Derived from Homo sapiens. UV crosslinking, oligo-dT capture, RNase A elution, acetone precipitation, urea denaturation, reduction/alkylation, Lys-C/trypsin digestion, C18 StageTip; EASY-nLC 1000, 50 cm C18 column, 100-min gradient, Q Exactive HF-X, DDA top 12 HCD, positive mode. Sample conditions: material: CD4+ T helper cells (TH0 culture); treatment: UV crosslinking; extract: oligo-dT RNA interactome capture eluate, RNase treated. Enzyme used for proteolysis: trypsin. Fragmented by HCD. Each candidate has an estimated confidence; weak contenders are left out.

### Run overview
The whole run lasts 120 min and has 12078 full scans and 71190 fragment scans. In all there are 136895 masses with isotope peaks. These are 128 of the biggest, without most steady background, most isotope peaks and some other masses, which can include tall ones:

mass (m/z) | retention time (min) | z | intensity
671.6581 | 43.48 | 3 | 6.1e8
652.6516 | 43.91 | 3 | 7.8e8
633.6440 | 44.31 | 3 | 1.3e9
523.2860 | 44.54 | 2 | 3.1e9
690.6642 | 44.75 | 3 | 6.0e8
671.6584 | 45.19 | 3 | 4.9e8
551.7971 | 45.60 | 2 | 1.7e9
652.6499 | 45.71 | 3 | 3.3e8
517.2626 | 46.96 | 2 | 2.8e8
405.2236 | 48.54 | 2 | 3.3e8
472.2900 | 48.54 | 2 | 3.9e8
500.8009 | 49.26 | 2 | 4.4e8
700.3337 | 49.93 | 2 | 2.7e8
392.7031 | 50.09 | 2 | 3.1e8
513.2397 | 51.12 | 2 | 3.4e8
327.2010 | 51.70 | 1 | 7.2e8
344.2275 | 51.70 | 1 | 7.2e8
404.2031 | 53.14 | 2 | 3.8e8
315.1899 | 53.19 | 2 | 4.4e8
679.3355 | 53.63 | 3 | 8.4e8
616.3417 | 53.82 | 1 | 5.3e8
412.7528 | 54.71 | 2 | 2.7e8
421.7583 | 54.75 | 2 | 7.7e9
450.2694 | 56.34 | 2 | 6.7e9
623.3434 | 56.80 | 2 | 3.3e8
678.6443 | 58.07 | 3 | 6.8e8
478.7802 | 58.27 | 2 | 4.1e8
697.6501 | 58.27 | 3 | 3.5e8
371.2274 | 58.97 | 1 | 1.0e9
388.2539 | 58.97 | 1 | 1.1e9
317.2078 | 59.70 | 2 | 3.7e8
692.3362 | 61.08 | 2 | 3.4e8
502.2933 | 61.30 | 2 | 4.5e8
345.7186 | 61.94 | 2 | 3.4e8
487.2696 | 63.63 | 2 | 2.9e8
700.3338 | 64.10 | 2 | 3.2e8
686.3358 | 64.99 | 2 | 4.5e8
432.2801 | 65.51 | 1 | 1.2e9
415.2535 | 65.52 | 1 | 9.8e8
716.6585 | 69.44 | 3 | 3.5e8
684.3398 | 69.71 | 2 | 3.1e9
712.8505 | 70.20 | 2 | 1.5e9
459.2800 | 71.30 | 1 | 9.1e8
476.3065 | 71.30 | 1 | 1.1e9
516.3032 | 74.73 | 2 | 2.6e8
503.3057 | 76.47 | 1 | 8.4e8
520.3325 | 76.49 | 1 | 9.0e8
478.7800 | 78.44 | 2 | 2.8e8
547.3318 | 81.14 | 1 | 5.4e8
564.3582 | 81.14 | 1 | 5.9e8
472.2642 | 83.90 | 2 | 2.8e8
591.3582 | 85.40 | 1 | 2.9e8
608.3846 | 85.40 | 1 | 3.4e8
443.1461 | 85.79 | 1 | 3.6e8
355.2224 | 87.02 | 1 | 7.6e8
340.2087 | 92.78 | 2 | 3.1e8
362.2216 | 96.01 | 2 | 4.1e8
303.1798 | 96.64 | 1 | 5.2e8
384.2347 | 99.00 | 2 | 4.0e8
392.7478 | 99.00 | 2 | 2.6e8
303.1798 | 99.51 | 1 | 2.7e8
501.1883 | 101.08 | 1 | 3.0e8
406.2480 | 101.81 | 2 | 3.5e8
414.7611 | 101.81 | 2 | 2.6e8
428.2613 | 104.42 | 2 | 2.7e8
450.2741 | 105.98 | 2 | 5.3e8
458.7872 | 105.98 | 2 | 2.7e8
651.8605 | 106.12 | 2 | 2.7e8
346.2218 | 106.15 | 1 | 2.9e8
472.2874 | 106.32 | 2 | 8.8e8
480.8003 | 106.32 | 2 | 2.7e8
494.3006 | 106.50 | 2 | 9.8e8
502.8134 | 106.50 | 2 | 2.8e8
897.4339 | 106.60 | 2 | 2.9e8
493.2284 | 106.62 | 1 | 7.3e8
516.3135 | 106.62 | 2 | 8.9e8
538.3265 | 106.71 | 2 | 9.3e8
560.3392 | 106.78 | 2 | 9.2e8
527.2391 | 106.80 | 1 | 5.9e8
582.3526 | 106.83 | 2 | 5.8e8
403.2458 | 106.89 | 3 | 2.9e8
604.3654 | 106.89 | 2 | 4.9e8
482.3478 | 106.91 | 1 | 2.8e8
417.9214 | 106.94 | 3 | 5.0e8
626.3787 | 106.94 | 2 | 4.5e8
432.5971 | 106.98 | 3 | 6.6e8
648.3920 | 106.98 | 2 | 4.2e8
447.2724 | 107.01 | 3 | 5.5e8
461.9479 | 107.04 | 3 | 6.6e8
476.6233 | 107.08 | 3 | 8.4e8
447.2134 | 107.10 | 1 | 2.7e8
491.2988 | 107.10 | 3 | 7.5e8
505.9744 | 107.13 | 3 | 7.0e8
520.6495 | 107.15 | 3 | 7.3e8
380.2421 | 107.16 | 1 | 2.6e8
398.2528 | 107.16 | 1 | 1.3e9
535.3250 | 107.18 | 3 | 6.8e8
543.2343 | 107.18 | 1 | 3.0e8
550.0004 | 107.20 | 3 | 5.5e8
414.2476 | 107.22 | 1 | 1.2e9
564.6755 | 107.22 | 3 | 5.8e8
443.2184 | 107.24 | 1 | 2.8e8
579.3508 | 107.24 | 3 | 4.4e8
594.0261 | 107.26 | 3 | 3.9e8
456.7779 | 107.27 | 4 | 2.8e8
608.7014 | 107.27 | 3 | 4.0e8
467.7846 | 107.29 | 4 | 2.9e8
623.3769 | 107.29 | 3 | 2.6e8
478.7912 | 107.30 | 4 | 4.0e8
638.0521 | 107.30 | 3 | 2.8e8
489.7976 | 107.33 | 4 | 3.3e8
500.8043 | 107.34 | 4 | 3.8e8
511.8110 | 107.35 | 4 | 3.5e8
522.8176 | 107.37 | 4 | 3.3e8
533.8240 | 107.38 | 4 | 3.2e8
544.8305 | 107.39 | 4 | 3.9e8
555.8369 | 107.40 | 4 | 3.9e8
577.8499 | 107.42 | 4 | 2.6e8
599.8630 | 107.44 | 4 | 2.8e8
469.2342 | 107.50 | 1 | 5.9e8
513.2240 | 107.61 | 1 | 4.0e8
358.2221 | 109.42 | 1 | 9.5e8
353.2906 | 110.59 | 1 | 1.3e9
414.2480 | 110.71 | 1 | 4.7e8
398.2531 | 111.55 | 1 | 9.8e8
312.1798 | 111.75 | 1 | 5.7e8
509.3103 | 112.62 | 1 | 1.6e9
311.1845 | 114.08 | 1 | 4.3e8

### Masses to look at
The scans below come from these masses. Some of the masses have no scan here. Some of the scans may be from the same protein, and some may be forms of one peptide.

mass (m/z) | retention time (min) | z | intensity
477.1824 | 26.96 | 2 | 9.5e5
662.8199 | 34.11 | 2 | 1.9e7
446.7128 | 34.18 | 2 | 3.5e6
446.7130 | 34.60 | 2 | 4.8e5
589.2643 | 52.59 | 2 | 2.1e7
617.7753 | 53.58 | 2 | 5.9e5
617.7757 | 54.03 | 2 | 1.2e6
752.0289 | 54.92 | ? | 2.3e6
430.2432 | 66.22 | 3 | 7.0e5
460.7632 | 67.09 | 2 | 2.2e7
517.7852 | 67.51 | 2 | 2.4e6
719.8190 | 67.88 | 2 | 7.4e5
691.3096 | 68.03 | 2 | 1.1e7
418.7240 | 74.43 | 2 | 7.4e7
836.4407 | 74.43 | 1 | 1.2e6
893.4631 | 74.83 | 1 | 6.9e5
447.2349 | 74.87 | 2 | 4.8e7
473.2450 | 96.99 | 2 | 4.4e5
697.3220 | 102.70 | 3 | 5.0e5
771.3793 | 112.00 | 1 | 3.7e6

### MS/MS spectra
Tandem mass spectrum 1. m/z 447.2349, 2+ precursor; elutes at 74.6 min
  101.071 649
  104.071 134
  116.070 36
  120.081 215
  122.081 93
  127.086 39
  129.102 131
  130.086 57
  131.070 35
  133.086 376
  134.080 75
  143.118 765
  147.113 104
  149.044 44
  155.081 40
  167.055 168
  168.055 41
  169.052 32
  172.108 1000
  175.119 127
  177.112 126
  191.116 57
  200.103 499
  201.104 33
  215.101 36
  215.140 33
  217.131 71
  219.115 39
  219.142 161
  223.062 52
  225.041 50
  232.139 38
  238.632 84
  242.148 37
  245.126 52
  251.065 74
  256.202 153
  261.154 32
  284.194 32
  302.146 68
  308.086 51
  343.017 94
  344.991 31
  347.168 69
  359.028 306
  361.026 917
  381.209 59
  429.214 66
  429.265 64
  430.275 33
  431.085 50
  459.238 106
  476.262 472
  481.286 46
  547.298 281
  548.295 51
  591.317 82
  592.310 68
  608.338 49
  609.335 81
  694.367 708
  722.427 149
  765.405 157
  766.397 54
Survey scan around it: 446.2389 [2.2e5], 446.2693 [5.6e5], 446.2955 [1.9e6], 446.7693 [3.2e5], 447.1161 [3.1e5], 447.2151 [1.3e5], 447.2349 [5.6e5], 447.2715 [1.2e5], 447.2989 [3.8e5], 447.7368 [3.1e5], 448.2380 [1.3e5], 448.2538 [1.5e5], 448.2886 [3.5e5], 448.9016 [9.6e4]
Peptide candidates:
* [Carbamidomethyl]-AAFAPFGR	85%
* something else	15%
Protein: Cytotoxic granule associated RNA binding protein TIA1 (TIA1, P31483)
Annotated peaks:
* 175.119 = y1 +R
* 232.139 = y2 +G
* 476.262 = y4 +PF
* 238.632 = y4^2+
* 547.298 = y5 +A
* 694.367 = y6 +F
* 765.405 = y7 +A
* 200.103 = b2 +[Carbamidomethyl]-AA
* 347.168 = b3 +F
* 459.238 = y4-17
* 101.071 = a1
* 172.108 = a2
* 217.131 = PF-28 internal
* 245.126 = PF internal
* 120.081 = imm. F
* 201.104 = b2 M+1

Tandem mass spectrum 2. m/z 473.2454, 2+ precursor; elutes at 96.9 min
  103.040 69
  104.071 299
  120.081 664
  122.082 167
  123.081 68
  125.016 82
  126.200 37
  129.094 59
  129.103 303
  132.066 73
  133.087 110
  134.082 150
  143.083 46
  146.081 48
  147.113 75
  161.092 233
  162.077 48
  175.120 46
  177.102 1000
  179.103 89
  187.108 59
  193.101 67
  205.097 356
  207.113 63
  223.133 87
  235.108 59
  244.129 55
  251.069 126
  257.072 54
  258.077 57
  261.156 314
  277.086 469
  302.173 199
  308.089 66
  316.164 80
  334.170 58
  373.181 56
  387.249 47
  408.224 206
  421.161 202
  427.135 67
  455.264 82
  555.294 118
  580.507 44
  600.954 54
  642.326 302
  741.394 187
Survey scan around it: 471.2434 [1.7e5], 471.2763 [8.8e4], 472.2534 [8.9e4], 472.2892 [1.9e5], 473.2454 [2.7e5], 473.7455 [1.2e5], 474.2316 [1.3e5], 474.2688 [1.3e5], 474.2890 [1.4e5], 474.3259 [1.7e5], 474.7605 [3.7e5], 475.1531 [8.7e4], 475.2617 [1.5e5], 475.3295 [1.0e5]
Peptide candidates:
* GFVSFFNK	99%
Protein: Cytotoxic granule associated RNA binding protein TIA1 (TIA1, P31483)
Annotated peaks:
* 147.113 = y1 +K
* 261.156 = y2 +N
* 408.224 = y3 +F
* 555.294 = y4 +F
* 642.326 = y5 +S
* 741.394 = y6 +V
* 205.097 = b2 +GF
* 129.103 = y1-18
* 244.129 = y2-17
* 177.102 = a2
* 187.108 = VS internal
* 207.113 = SF-28 internal
* 235.108 = SF internal
* 120.081 = imm. F

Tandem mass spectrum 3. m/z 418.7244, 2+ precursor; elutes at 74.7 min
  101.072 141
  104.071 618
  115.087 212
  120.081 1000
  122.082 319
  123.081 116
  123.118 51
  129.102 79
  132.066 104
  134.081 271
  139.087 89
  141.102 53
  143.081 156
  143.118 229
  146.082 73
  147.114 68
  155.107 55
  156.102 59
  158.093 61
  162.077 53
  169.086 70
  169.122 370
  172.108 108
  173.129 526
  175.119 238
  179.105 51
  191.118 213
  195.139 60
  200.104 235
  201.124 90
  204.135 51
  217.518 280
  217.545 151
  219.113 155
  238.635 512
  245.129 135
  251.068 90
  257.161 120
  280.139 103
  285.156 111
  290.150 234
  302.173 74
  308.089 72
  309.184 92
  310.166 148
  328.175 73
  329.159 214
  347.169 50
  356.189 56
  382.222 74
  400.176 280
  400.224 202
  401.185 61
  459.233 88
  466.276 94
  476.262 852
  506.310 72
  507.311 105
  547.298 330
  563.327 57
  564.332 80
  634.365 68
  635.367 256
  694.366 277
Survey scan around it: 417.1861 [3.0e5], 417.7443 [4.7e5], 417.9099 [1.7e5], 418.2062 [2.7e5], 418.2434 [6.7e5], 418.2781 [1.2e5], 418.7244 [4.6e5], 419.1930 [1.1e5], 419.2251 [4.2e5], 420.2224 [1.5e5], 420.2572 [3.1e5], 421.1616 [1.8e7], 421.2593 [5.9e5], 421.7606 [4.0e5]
Against scan 1, this peptide measures about 57.02 Da lighter. Shared peaks include scan 1's y1, y4, y4^2+, y5 and y6. Moved by the same mass: scan 1's b2 to 143.081, b3 to 290.150.
Peptide candidates:
* AAFAPFGR	85%
* something else	15%
Protein: Cytotoxic granule associated RNA binding protein TIA1 (TIA1, P31483)
Annotated peaks:
* 175.119 = y1 +R
* 476.262 = y4 +PFG
* 238.635 = y4^2+
* 547.298 = y5 +A
* 694.366 = y6 +F
* 143.081 = b2 +AA
* 290.150 = b3 +F
* 158.093 = y1-17
* 459.233 = y4-17
* 115.087 = a2
* 120.081 = imm. F

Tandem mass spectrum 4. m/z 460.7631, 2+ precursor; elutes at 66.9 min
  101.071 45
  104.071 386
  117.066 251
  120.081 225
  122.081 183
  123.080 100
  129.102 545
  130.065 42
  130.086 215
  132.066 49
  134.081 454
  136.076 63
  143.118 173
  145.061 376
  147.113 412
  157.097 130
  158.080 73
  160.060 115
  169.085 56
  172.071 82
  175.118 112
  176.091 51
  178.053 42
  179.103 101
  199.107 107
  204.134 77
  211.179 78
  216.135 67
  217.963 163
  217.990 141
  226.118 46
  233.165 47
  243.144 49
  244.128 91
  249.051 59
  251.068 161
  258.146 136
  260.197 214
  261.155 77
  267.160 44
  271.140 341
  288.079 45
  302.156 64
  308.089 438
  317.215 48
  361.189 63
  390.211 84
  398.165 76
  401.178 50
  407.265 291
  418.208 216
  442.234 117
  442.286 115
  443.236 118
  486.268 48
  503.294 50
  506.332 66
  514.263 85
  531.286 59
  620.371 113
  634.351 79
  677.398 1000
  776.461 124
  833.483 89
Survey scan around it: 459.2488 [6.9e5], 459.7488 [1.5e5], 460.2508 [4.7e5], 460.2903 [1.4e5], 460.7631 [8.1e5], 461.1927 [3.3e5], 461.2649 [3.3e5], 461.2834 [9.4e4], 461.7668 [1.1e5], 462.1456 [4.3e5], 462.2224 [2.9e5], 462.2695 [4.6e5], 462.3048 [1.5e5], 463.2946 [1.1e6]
Peptide candidates:
* SGVGNVFIK	99%
Protein: Polyadenylate-binding protein 4 (PABPC4, Q13310) (or a close relative)
Annotated peaks:
* 147.113 = y1 +K
* 260.197 = y2 +I
* 407.265 = y3 +F
* 506.332 = y4 +V
* 620.371 = y5 +N
* 677.398 = y6 +G
* 776.461 = y7 +V
* 833.483 = y8 +G
* 145.061 = b2 +SG
* 244.128 = b3 +V
* 514.263 = b6 +GNV
* 129.102 = y1-18
* 130.086 = y1-17
* 226.118 = b3-18
* 398.165 = b5-17
* 117.066 = a2
* 216.135 = a3
* 486.268 = a6
* 271.140 = VGN internal
* 361.189 = NVF internal
* 418.208 = GNVF internal
* 120.081 = imm. F

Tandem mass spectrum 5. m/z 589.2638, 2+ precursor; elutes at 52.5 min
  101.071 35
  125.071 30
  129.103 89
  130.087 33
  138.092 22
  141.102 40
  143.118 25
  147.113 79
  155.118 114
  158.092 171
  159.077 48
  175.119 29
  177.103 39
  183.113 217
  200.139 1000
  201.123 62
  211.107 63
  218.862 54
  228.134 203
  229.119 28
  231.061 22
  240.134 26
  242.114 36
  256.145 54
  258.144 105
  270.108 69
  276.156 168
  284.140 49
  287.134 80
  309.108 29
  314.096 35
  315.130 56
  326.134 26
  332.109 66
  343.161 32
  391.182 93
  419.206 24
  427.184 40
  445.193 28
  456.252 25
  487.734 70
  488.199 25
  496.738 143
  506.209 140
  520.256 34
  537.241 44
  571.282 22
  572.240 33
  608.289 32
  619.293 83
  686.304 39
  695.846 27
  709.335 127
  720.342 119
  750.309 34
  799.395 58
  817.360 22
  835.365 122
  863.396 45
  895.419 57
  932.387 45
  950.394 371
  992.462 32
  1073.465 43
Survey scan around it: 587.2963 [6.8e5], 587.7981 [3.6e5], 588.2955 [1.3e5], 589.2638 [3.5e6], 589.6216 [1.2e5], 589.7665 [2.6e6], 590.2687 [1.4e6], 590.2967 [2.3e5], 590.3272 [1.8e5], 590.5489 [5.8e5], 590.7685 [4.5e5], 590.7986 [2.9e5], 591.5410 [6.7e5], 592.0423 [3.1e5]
Peptide candidates:
* NLDDTIDDEK	99%
Protein: Polyadenylate-binding protein 4 (PABPC4, Q13310) (or a close relative)
Annotated peaks:
* 147.113 = y1 +K
* 276.156 = y2 +E
* 391.182 = y3 +D
* 506.209 = y4 +D
* 619.293 = y5 +I
* 720.342 = y6 +T
* 835.365 = y7 +D
* 950.394 = y8 +D
* 228.134 = b2 +NL
* 343.161 = b3 +D
* 129.103 = y1-18
* 130.087 = y1-17
* 258.144 = y2-18
* 488.199 = y4-18
* 817.360 = y7-18
* 932.387 = y8-18
* 211.107 = b2-17
* 326.134 = b3-17
* 200.139 = a2
* 201.123 = LD-28 internal
* 229.119 = LD internal
* 231.061 = DD internal
* 314.096 = DDT-18 internal
* 332.109 = DDT internal
* 445.193 = LDDT internal

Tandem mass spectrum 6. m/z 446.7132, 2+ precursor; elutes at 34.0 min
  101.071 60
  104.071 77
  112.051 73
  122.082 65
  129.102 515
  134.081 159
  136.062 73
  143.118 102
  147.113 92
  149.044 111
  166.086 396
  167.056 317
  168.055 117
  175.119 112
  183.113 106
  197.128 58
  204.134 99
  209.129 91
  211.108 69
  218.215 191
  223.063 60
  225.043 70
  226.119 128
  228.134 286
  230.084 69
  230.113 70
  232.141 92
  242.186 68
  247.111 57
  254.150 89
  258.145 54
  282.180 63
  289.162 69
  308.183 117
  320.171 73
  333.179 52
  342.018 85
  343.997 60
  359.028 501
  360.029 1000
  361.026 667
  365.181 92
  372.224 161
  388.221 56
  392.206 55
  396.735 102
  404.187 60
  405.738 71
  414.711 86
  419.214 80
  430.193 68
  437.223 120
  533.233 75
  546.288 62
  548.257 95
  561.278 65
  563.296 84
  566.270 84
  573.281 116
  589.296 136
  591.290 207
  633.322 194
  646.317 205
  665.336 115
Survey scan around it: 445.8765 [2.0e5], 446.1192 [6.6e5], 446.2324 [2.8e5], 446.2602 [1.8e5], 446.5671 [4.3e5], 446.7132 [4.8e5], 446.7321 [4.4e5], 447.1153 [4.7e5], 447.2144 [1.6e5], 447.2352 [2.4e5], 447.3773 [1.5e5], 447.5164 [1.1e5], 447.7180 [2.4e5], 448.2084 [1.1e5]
Peptide candidates:
* VM[Oxidation]LED[Carbamidomethyl]GR	35%
* something else	65%
Protein: Polyadenylate-binding protein 4 (PABPC4, Q13310), if the peptide is right
Annotated peaks:
* 175.119 = y1 +R
* 232.141 = y2 +G
* 404.187 = y3 +D[Carbamidomethyl]
* 533.233 = y4 +E
* 646.317 = y5 +L
* 247.111 = b2 +VM[Oxidation]
* 183.113 = b2-64

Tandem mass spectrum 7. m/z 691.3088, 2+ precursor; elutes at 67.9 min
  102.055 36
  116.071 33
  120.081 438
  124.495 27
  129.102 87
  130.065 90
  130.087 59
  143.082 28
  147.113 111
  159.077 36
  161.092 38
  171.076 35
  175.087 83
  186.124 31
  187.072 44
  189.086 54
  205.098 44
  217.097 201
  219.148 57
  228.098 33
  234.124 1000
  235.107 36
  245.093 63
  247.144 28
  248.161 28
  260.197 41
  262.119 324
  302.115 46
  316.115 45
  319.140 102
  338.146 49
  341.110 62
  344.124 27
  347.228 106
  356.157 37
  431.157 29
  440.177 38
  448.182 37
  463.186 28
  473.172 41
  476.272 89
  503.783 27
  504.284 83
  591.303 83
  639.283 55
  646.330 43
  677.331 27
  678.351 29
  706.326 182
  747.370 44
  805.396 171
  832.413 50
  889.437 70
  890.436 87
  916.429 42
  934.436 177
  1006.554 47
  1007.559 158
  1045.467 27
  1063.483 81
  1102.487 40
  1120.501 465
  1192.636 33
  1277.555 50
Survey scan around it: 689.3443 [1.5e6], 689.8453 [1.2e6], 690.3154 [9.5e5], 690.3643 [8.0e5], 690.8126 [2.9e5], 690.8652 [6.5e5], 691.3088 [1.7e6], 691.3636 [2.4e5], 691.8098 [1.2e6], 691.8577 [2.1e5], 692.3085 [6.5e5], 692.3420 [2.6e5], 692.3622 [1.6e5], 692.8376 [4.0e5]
Peptide candidates:
* NFGEEVDDESLK	99%
Protein: Polyadenylate-binding protein 4 (PABPC4, Q13310)
Annotated peaks:
* 147.113 = y1 +K
* 260.197 = y2 +L
* 347.228 = y3 +S
* 476.272 = y4 +E
* 591.303 = y5 +D
* 706.326 = y6 +D
* 805.396 = y7 +V
* 934.436 = y8 +E
* 1063.483 = y9 +E
* 1120.501 = y10 +G
* 262.119 = b2 +NF
* 319.140 = b3 +G
* 448.182 = b4 +E
* 129.102 = y1-18
* 130.087 = y1-17
* 916.429 = y8-18
* 1045.467 = y9-18
* 1102.487 = y10-18
* 245.093 = b2-17
* 302.115 = b3-17
* 431.157 = b4-17
* 234.124 = a2
* 159.077 = GE-28 internal
* 187.072 = GE internal
* 205.098 = FG internal
* 316.115 = GEE internal
* 463.186 = FGEE internal
* 102.055 = imm. E
* 120.081 = imm. F

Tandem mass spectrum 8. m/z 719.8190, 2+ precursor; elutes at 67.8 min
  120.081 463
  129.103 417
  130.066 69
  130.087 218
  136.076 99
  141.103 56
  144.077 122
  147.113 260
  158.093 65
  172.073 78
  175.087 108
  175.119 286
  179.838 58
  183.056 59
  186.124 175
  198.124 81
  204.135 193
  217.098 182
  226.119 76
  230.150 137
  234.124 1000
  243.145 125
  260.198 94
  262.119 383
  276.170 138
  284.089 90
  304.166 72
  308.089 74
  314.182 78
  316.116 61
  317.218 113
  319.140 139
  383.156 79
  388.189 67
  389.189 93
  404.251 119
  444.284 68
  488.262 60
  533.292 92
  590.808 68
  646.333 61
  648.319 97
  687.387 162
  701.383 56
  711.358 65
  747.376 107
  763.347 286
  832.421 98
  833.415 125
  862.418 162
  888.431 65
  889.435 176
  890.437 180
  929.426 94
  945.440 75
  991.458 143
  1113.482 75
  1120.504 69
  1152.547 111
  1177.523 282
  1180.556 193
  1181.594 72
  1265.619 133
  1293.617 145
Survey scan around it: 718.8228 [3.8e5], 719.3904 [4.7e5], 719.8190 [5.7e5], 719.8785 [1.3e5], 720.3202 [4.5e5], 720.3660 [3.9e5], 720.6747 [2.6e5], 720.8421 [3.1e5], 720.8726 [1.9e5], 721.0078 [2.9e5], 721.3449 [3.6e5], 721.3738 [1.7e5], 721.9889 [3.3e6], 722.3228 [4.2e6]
Peptide candidates:
* NFGEEVDDE[Carbamidomethyl]SLK	40%
* something else	60%
Protein: Polyadenylate-binding protein 4 (PABPC4, Q13310), if the peptide is right
Annotated peaks:
* 147.113 = y1 +K
* 260.198 = y2 +L
* 533.292 = y4 +E[Carbamidomethyl]S
* 648.319 = y5 +D
* 763.347 = y6 +D
* 862.418 = y7 +V
* 991.458 = y8 +E
* 1120.504 = y9 +E
* 1177.523 = y10 +G
* 262.119 = b2 +NF
* 319.140 = b3 +G
* 129.103 = y1-18
* 130.087 = y1-17
* 234.124 = a2
* 316.116 = GEE internal
* 120.081 = imm. F

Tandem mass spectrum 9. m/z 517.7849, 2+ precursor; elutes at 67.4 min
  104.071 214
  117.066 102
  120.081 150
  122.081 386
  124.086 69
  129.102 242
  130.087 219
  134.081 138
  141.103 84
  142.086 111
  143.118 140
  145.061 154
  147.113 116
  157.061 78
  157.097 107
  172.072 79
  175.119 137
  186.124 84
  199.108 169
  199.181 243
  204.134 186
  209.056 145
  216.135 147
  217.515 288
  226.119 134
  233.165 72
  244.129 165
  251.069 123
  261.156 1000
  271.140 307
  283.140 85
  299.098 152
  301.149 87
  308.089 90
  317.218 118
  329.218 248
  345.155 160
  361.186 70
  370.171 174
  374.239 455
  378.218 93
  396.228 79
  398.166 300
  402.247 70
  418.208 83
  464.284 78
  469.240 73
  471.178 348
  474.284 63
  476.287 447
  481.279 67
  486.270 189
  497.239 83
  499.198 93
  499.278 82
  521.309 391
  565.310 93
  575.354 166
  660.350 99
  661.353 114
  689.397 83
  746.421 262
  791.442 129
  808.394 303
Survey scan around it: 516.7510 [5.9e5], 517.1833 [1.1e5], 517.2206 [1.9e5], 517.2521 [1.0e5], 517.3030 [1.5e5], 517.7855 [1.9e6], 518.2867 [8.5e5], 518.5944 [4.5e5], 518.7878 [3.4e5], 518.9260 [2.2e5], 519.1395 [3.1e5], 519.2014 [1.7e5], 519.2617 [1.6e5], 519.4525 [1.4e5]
Against scan 4, this peptide measures about 114.04 Da heavier. The peaks in common include scan 4's b2 and b3. Shifted by that mass: scan 4's y1 to 261.156 (y2 here), y2 to 374.239 (y3 here), y3 to 521.309 (y4 here), y6 to 791.442 (y7 here).
Peptide candidates:
* SGVGNVFIKN	99%
Protein: Polyadenylate-binding protein 4 (PABPC4, Q13310) (or a close relative)
Annotated peaks:
* 261.156 = y2 +KN
* 374.239 = y3 +I
* 521.309 = y4 +F
* 791.442 = y7 +GNV
* 396.228 = y7^2+
* 145.061 = b2 +SG
* 244.129 = b3 +V
* 301.149 = b4 +G
* 226.119 = b3-18
* 283.140 = b4-18
* 398.166 = b5-17
* 497.239 = b6-17
* 117.066 = a2
* 216.135 = a3
* 271.140 = VGN internal
* 361.186 = NVF internal
* 418.208 = GNVF internal
* 120.081 = imm. F

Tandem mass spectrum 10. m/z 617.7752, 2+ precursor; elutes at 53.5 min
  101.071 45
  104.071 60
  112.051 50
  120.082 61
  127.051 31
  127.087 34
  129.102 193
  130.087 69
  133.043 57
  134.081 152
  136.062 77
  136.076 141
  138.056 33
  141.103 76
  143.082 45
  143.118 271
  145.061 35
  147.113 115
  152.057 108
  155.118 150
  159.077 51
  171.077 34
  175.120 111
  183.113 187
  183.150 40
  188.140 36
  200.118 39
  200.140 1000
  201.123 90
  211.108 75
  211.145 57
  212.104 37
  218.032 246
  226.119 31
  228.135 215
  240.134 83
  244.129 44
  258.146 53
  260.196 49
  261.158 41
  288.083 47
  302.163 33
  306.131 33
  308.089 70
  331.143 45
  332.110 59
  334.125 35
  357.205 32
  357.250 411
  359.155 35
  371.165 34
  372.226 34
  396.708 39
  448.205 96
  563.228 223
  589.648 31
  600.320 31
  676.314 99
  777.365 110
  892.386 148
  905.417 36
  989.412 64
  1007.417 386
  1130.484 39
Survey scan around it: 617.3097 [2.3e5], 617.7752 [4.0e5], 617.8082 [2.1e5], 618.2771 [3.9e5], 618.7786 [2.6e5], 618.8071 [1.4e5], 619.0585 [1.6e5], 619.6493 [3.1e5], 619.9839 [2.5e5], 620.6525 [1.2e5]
Compared with scan 5, the neutral mass is about 57.02 Da heavier. Recurring here: that scan's b2 and y1. Moved by the same mass: that scan's y3 to 448.205, y4 to 563.228, y5 to 676.314, y6 to 777.365, y7 to 892.386.
Peptide candidates:
* NLDDTIDD[Carbamidomethyl]EK	65%
* NLDDTIDDE[Carbamidomethyl]K	5%
* something else	30%
Protein: Polyadenylate-binding protein 4 (PABPC4, Q13310) (or a close relative), if the peptide is right
Annotated peaks under the best match:
* 147.113 = y1 +K
* 448.205 = y3 +D[Carbamidomethyl]E
* 563.228 = y4 +D
* 676.314 = y5 +I
* 777.365 = y6 +T
* 892.386 = y7 +D
* 1007.417 = y8 +D
* 228.135 = b2 +NL
* 129.102 = y1-18
* 130.087 = y1-17
* 258.146 = y2-18
* 989.412 = y8-18
* 211.108 = b2-17
* 200.140 = a2
* 288.083 = DD[Carbamidomethyl] internal
* 332.110 = DDT internal

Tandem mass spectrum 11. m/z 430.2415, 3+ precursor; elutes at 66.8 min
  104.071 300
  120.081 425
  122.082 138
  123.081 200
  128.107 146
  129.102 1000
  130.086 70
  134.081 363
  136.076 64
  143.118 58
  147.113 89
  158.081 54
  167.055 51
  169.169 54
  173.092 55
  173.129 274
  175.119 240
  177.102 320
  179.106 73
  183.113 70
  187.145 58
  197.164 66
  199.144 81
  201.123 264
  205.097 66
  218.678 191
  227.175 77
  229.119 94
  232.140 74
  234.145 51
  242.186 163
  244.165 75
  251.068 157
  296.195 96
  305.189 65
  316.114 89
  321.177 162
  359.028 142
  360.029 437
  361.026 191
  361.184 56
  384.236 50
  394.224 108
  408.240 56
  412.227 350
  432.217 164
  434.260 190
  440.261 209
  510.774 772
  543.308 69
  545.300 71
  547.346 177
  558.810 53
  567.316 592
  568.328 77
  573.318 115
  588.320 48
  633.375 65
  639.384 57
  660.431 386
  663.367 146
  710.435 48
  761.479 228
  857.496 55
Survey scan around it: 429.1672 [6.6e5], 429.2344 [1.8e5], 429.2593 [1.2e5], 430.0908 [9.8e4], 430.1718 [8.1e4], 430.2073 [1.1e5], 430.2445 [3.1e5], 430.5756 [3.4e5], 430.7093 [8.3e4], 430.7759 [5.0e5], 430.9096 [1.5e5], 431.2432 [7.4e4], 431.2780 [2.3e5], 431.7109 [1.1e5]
Peptide candidates:
* KSSEFLK[Carbamidomethyl]HAGK	30%
* IISEPVKYPDK	5%
* something else	65%
Protein: Histone-lysine N-methyltransferase SETD2 (SETD2, Q9BYW2), if the peptide is right
Annotated peaks under the best match:
* 147.113 = y1 +K
* 412.227 = y4 +HAG
* 710.435 = y6 +LK[Carbamidomethyl]
* 857.496 = y7 +F
* 432.217 = b4
* 129.102 = y1-18
* 130.086 = y1-17
* 120.081 = imm. F

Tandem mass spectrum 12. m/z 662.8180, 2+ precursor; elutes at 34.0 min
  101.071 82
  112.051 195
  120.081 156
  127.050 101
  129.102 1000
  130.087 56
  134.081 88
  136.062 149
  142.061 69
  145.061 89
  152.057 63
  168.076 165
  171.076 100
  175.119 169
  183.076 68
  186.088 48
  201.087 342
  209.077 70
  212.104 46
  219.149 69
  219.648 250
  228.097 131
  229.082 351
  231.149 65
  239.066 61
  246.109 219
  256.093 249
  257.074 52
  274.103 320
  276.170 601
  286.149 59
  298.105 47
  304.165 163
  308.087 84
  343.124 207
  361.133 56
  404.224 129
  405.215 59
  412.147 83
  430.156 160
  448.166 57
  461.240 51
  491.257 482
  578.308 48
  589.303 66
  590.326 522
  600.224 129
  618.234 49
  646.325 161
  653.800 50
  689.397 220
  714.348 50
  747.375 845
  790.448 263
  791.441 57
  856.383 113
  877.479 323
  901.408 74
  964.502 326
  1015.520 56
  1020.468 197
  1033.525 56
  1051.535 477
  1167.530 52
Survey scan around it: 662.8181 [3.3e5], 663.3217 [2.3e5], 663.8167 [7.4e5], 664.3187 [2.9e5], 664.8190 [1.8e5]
Peptide candidates:
* [Carbamidomethyl]-DTSSSTVVSTQR	55%
* D[Carbamidomethyl]TSSSTVVSTQR	20%
* something else	25%
Protein: Cytotoxic granule associated RNA binding protein TIA1 (TIA1, P31483), if the peptide is right
Annotated peaks under the best match:
* 175.119 = y1 +R
* 404.224 = y3 +TQ
* 491.257 = y4 +S
* 590.326 = y5 +V
* 689.397 = y6 +V
* 790.448 = y7 +T
* 877.479 = y8 +S
* 964.502 = y9 +S
* 1051.535 = y10 +S
* 274.103 = b2 +[Carbamidomethyl]-DT
* 361.133 = b3 +S
* 448.166 = b4 +S
* 286.149 = y2-17
* 1033.525 = y10-18
* 256.093 = b2-18
* 343.124 = b3-18
* 430.156 = b4-18
* 618.234 = b6-18
* 145.061 = a1
* 246.109 = a2
* 101.071 = imm. Q

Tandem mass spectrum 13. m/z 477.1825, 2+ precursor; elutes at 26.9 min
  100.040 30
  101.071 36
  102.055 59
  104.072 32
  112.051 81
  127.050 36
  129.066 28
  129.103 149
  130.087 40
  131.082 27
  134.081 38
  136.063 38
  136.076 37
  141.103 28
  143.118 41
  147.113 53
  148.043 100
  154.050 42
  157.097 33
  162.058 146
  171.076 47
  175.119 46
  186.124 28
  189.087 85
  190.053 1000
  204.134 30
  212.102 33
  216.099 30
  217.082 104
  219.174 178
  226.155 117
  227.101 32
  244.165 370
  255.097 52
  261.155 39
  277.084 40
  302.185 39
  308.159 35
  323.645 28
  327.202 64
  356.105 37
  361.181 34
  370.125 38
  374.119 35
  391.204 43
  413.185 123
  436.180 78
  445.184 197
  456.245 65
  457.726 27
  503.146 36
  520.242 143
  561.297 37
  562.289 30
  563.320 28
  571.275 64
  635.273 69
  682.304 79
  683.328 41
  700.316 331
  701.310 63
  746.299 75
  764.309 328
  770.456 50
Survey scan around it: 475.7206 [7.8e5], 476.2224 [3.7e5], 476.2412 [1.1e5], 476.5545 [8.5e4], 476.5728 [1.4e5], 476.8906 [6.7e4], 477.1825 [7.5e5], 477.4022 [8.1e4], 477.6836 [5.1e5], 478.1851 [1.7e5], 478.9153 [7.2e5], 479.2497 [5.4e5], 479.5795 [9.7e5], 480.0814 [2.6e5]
Peptide candidates:
* [Acetyl]-M[Oxidation]EDEM[Oxidation]PK	99%
Protein: Cytotoxic granule associated RNA binding protein TIA1 (TIA1, P31483)
Annotated peaks:
* 147.113 = y1 +K
* 244.165 = y2 +P
* 391.204 = y3 +M[Oxidation]
* 520.242 = y4 +E
* 635.273 = y5 +D
* 764.309 = y6 +E
* 190.053 = b1 +[Acetyl]-M[Oxidation]
* 129.103 = y1-18
* 130.087 = y1-17
* 226.155 = y2-18
* 327.202 = y3-64
* 456.245 = y4-64
* 571.275 = y5-64
* 700.316 = y6-64
* 746.299 = y6-18
* 255.097 = b2-64
* 370.125 = b3-64
* 162.058 = a1
* 445.184 = parent-64^2+
* 277.084 = EM[Oxidation] internal
* 374.119 = EDE internal
* 102.055 = imm. E

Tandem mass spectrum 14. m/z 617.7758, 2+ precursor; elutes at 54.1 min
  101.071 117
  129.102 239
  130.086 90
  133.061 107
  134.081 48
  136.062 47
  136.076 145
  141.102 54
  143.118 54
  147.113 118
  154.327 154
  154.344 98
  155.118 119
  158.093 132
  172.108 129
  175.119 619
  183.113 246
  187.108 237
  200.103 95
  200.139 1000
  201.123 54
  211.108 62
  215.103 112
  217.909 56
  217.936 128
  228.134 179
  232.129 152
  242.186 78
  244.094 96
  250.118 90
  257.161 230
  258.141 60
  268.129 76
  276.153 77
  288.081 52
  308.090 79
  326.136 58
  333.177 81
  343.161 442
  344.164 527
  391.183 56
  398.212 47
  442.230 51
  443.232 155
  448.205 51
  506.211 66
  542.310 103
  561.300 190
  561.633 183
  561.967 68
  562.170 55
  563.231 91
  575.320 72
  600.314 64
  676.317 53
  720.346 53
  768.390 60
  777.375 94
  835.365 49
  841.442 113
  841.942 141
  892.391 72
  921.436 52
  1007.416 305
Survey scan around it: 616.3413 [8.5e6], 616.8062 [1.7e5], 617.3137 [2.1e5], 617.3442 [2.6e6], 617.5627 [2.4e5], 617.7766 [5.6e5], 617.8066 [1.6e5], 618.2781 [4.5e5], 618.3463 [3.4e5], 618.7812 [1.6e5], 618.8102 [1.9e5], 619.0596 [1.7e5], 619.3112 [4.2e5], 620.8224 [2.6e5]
Peptide candidates:
* NLDDTIDD[Carbamidomethyl]EK	25%
* NLDDTID[Carbamidomethyl]DEK	25%
* NLDDTIDDE[Carbamidomethyl]K	20%
* something else	30%
Protein: Polyadenylate-binding protein 4 (PABPC4, Q13310) (or a close relative), if the peptide is right
Annotated peaks under the best match:
* 147.113 = y1 +K
* 276.153 = y2 +E
* 448.205 = y3 +D[Carbamidomethyl]
* 563.231 = y4 +D
* 676.317 = y5 +I
* 892.391 = y7 +DT
* 1007.416 = y8 +D
* 228.134 = b2 +NL
* 343.161 = b3 +D
* 129.102 = y1-18
* 130.086 = y1-17
* 211.108 = b2-17
* 326.136 = b3-17
* 200.139 = a2

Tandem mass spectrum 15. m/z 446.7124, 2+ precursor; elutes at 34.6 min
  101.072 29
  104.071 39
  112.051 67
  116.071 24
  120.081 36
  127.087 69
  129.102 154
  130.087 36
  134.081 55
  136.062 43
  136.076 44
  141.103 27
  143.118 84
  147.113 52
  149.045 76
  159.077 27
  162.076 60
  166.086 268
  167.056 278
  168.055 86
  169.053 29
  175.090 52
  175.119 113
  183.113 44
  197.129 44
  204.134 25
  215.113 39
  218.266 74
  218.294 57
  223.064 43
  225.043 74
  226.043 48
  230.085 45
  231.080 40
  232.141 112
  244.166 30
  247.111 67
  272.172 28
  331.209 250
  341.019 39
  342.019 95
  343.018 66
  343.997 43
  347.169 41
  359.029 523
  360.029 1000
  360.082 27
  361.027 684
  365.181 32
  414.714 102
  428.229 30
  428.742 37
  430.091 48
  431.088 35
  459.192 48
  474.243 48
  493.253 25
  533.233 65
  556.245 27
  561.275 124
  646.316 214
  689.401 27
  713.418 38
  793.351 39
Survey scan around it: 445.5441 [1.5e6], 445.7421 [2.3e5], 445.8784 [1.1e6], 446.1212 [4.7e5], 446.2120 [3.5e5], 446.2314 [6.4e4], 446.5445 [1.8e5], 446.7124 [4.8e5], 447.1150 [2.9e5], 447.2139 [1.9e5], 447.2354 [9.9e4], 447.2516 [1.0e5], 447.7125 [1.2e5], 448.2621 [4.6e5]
Peptide candidates:
* VM[Oxidation]LE[Carbamidomethyl]DGR	40%
* something else	60%
Protein: Polyadenylate-binding protein 4 (PABPC4, Q13310), if the peptide is right
Annotated peaks:
* 175.119 = y1 +R
* 232.141 = y2 +G
* 347.169 = y3 +D
* 533.233 = y4 +E[Carbamidomethyl]
* 646.316 = y5 +L
* 793.351 = y6 +M[Oxidation]
* 247.111 = b2 +VM[Oxidation]
* 215.113 = y2-17
* 183.113 = b2-64
* 414.714 = parent-64^2+

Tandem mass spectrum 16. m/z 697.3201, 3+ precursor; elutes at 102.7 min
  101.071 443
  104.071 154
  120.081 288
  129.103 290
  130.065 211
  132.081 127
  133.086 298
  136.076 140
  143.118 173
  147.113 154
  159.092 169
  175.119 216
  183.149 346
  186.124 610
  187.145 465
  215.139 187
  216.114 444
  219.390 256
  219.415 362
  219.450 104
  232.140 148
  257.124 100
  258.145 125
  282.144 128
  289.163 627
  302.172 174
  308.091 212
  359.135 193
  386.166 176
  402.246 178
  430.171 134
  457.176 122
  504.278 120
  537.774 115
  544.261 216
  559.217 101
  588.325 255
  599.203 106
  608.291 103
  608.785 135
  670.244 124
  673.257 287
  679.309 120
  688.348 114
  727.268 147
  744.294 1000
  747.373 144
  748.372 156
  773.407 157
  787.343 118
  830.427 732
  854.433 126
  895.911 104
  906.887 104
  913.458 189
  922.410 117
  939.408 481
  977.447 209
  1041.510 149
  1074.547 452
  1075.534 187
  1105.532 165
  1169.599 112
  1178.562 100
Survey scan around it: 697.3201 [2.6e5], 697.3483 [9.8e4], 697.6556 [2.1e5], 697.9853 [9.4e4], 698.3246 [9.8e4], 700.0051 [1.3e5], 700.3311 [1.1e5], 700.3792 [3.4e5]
Peptide candidates:
* [Carbamidomethyl]-WDAENAIQQM[Oxidation]GGQWLGGR	70%
* something else	30%
Protein: Cytotoxic granule associated RNA binding protein TIA1 (TIA1, P31483), if the peptide is right
Annotated peaks:
* 175.119 = y1 +R
* 232.140 = y2 +G
* 289.163 = y3 +G
* 402.246 = y4 +L
* 588.325 = y5 +W
* 773.407 = y7 +GQ
* 830.427 = y8 +G
* 1105.532 = y10 +QM[Oxidation]
* 359.135 = b2 +[Carbamidomethyl]-WD
* 430.171 = b3 +A
* 559.217 = b4 +E
* 673.257 = b5 +N
* 744.294 = b6 +A
* 913.458 = y9-64
* 608.785 = y11-17^2+
* 727.268 = b6-17
* 216.114 = a1
* 386.166 = AENA internal
* 101.071 = imm. Q
* 159.092 = imm. W

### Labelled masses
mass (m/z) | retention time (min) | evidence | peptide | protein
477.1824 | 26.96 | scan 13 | [Acetyl]-M[Oxidation]EDEM[Oxidation]PK | TIA1
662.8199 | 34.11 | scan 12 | [Carbamidomethyl]-DTSSSTVVSTQR (uncertain) | TIA1, if the peptide is right
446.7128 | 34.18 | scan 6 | VM[Oxidation]LED[Carbamidomethyl]GR (only a guess) | PABPC4, if the peptide is right
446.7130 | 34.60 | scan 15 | VM[Oxidation]LE[Carbamidomethyl]DGR (only a guess) | PABPC4, if the peptide is right
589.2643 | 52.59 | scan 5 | NLDDTIDDEK | PABPC4 (or a close relative)
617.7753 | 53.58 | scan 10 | NLDDTIDD[Carbamidomethyl]EK (uncertain) | PABPC4 (or a close relative), if the peptide is right
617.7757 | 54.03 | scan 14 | NLDDTIDD[Carbamidomethyl]EK (only a guess) | PABPC4 (or a close relative), if the peptide is right
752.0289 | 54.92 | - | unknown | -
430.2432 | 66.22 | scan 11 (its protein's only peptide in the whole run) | KSSEFLK[Carbamidomethyl]HAGK (only a guess) | SETD2, if the peptide is right (rests on one peptide)
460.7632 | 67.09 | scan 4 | SGVGNVFIK | PABPC4 (or a close relative)
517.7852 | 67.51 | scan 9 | SGVGNVFIKN | PABPC4 (or a close relative)
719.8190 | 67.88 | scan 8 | NFGEEVDDE[Carbamidomethyl]SLK (only a guess) | PABPC4, if the peptide is right
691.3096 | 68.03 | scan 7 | NFGEEVDDESLK | PABPC4
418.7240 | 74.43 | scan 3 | AAFAPFGR | TIA1
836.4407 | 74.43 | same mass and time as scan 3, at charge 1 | AAFAPFGR | TIA1
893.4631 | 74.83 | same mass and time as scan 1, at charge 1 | [Carbamidomethyl]-AAFAPFGR | TIA1
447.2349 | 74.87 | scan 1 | [Carbamidomethyl]-AAFAPFGR | TIA1
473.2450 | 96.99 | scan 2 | GFVSFFNK | TIA1
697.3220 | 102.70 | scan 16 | [Carbamidomethyl]-WDAENAIQQM[Oxidation]GGQWLGGR (uncertain) | TIA1, if the peptide is right
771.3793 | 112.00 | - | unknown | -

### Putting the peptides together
- Scans 1, 2, 3 and 13: 3 peptides of Cytotoxic granule associated RNA binding protein TIA1 (TIA1, P31483). These scans cover residues 1-7, 124-131 and 150-157 of its 386 residues. Scans 12 and 16 may belong here too.
- Scans 4, 5, 7 and 9: 4 peptides of Polyadenylate-binding protein 4 (PABPC4, Q13310). These scans cover residues 96-105, 197-208 and 300-309 of its 644 residues. 3 of the peptides could also come from a close relative. Scans 6, 8, 10, 14 and 15 may belong here too.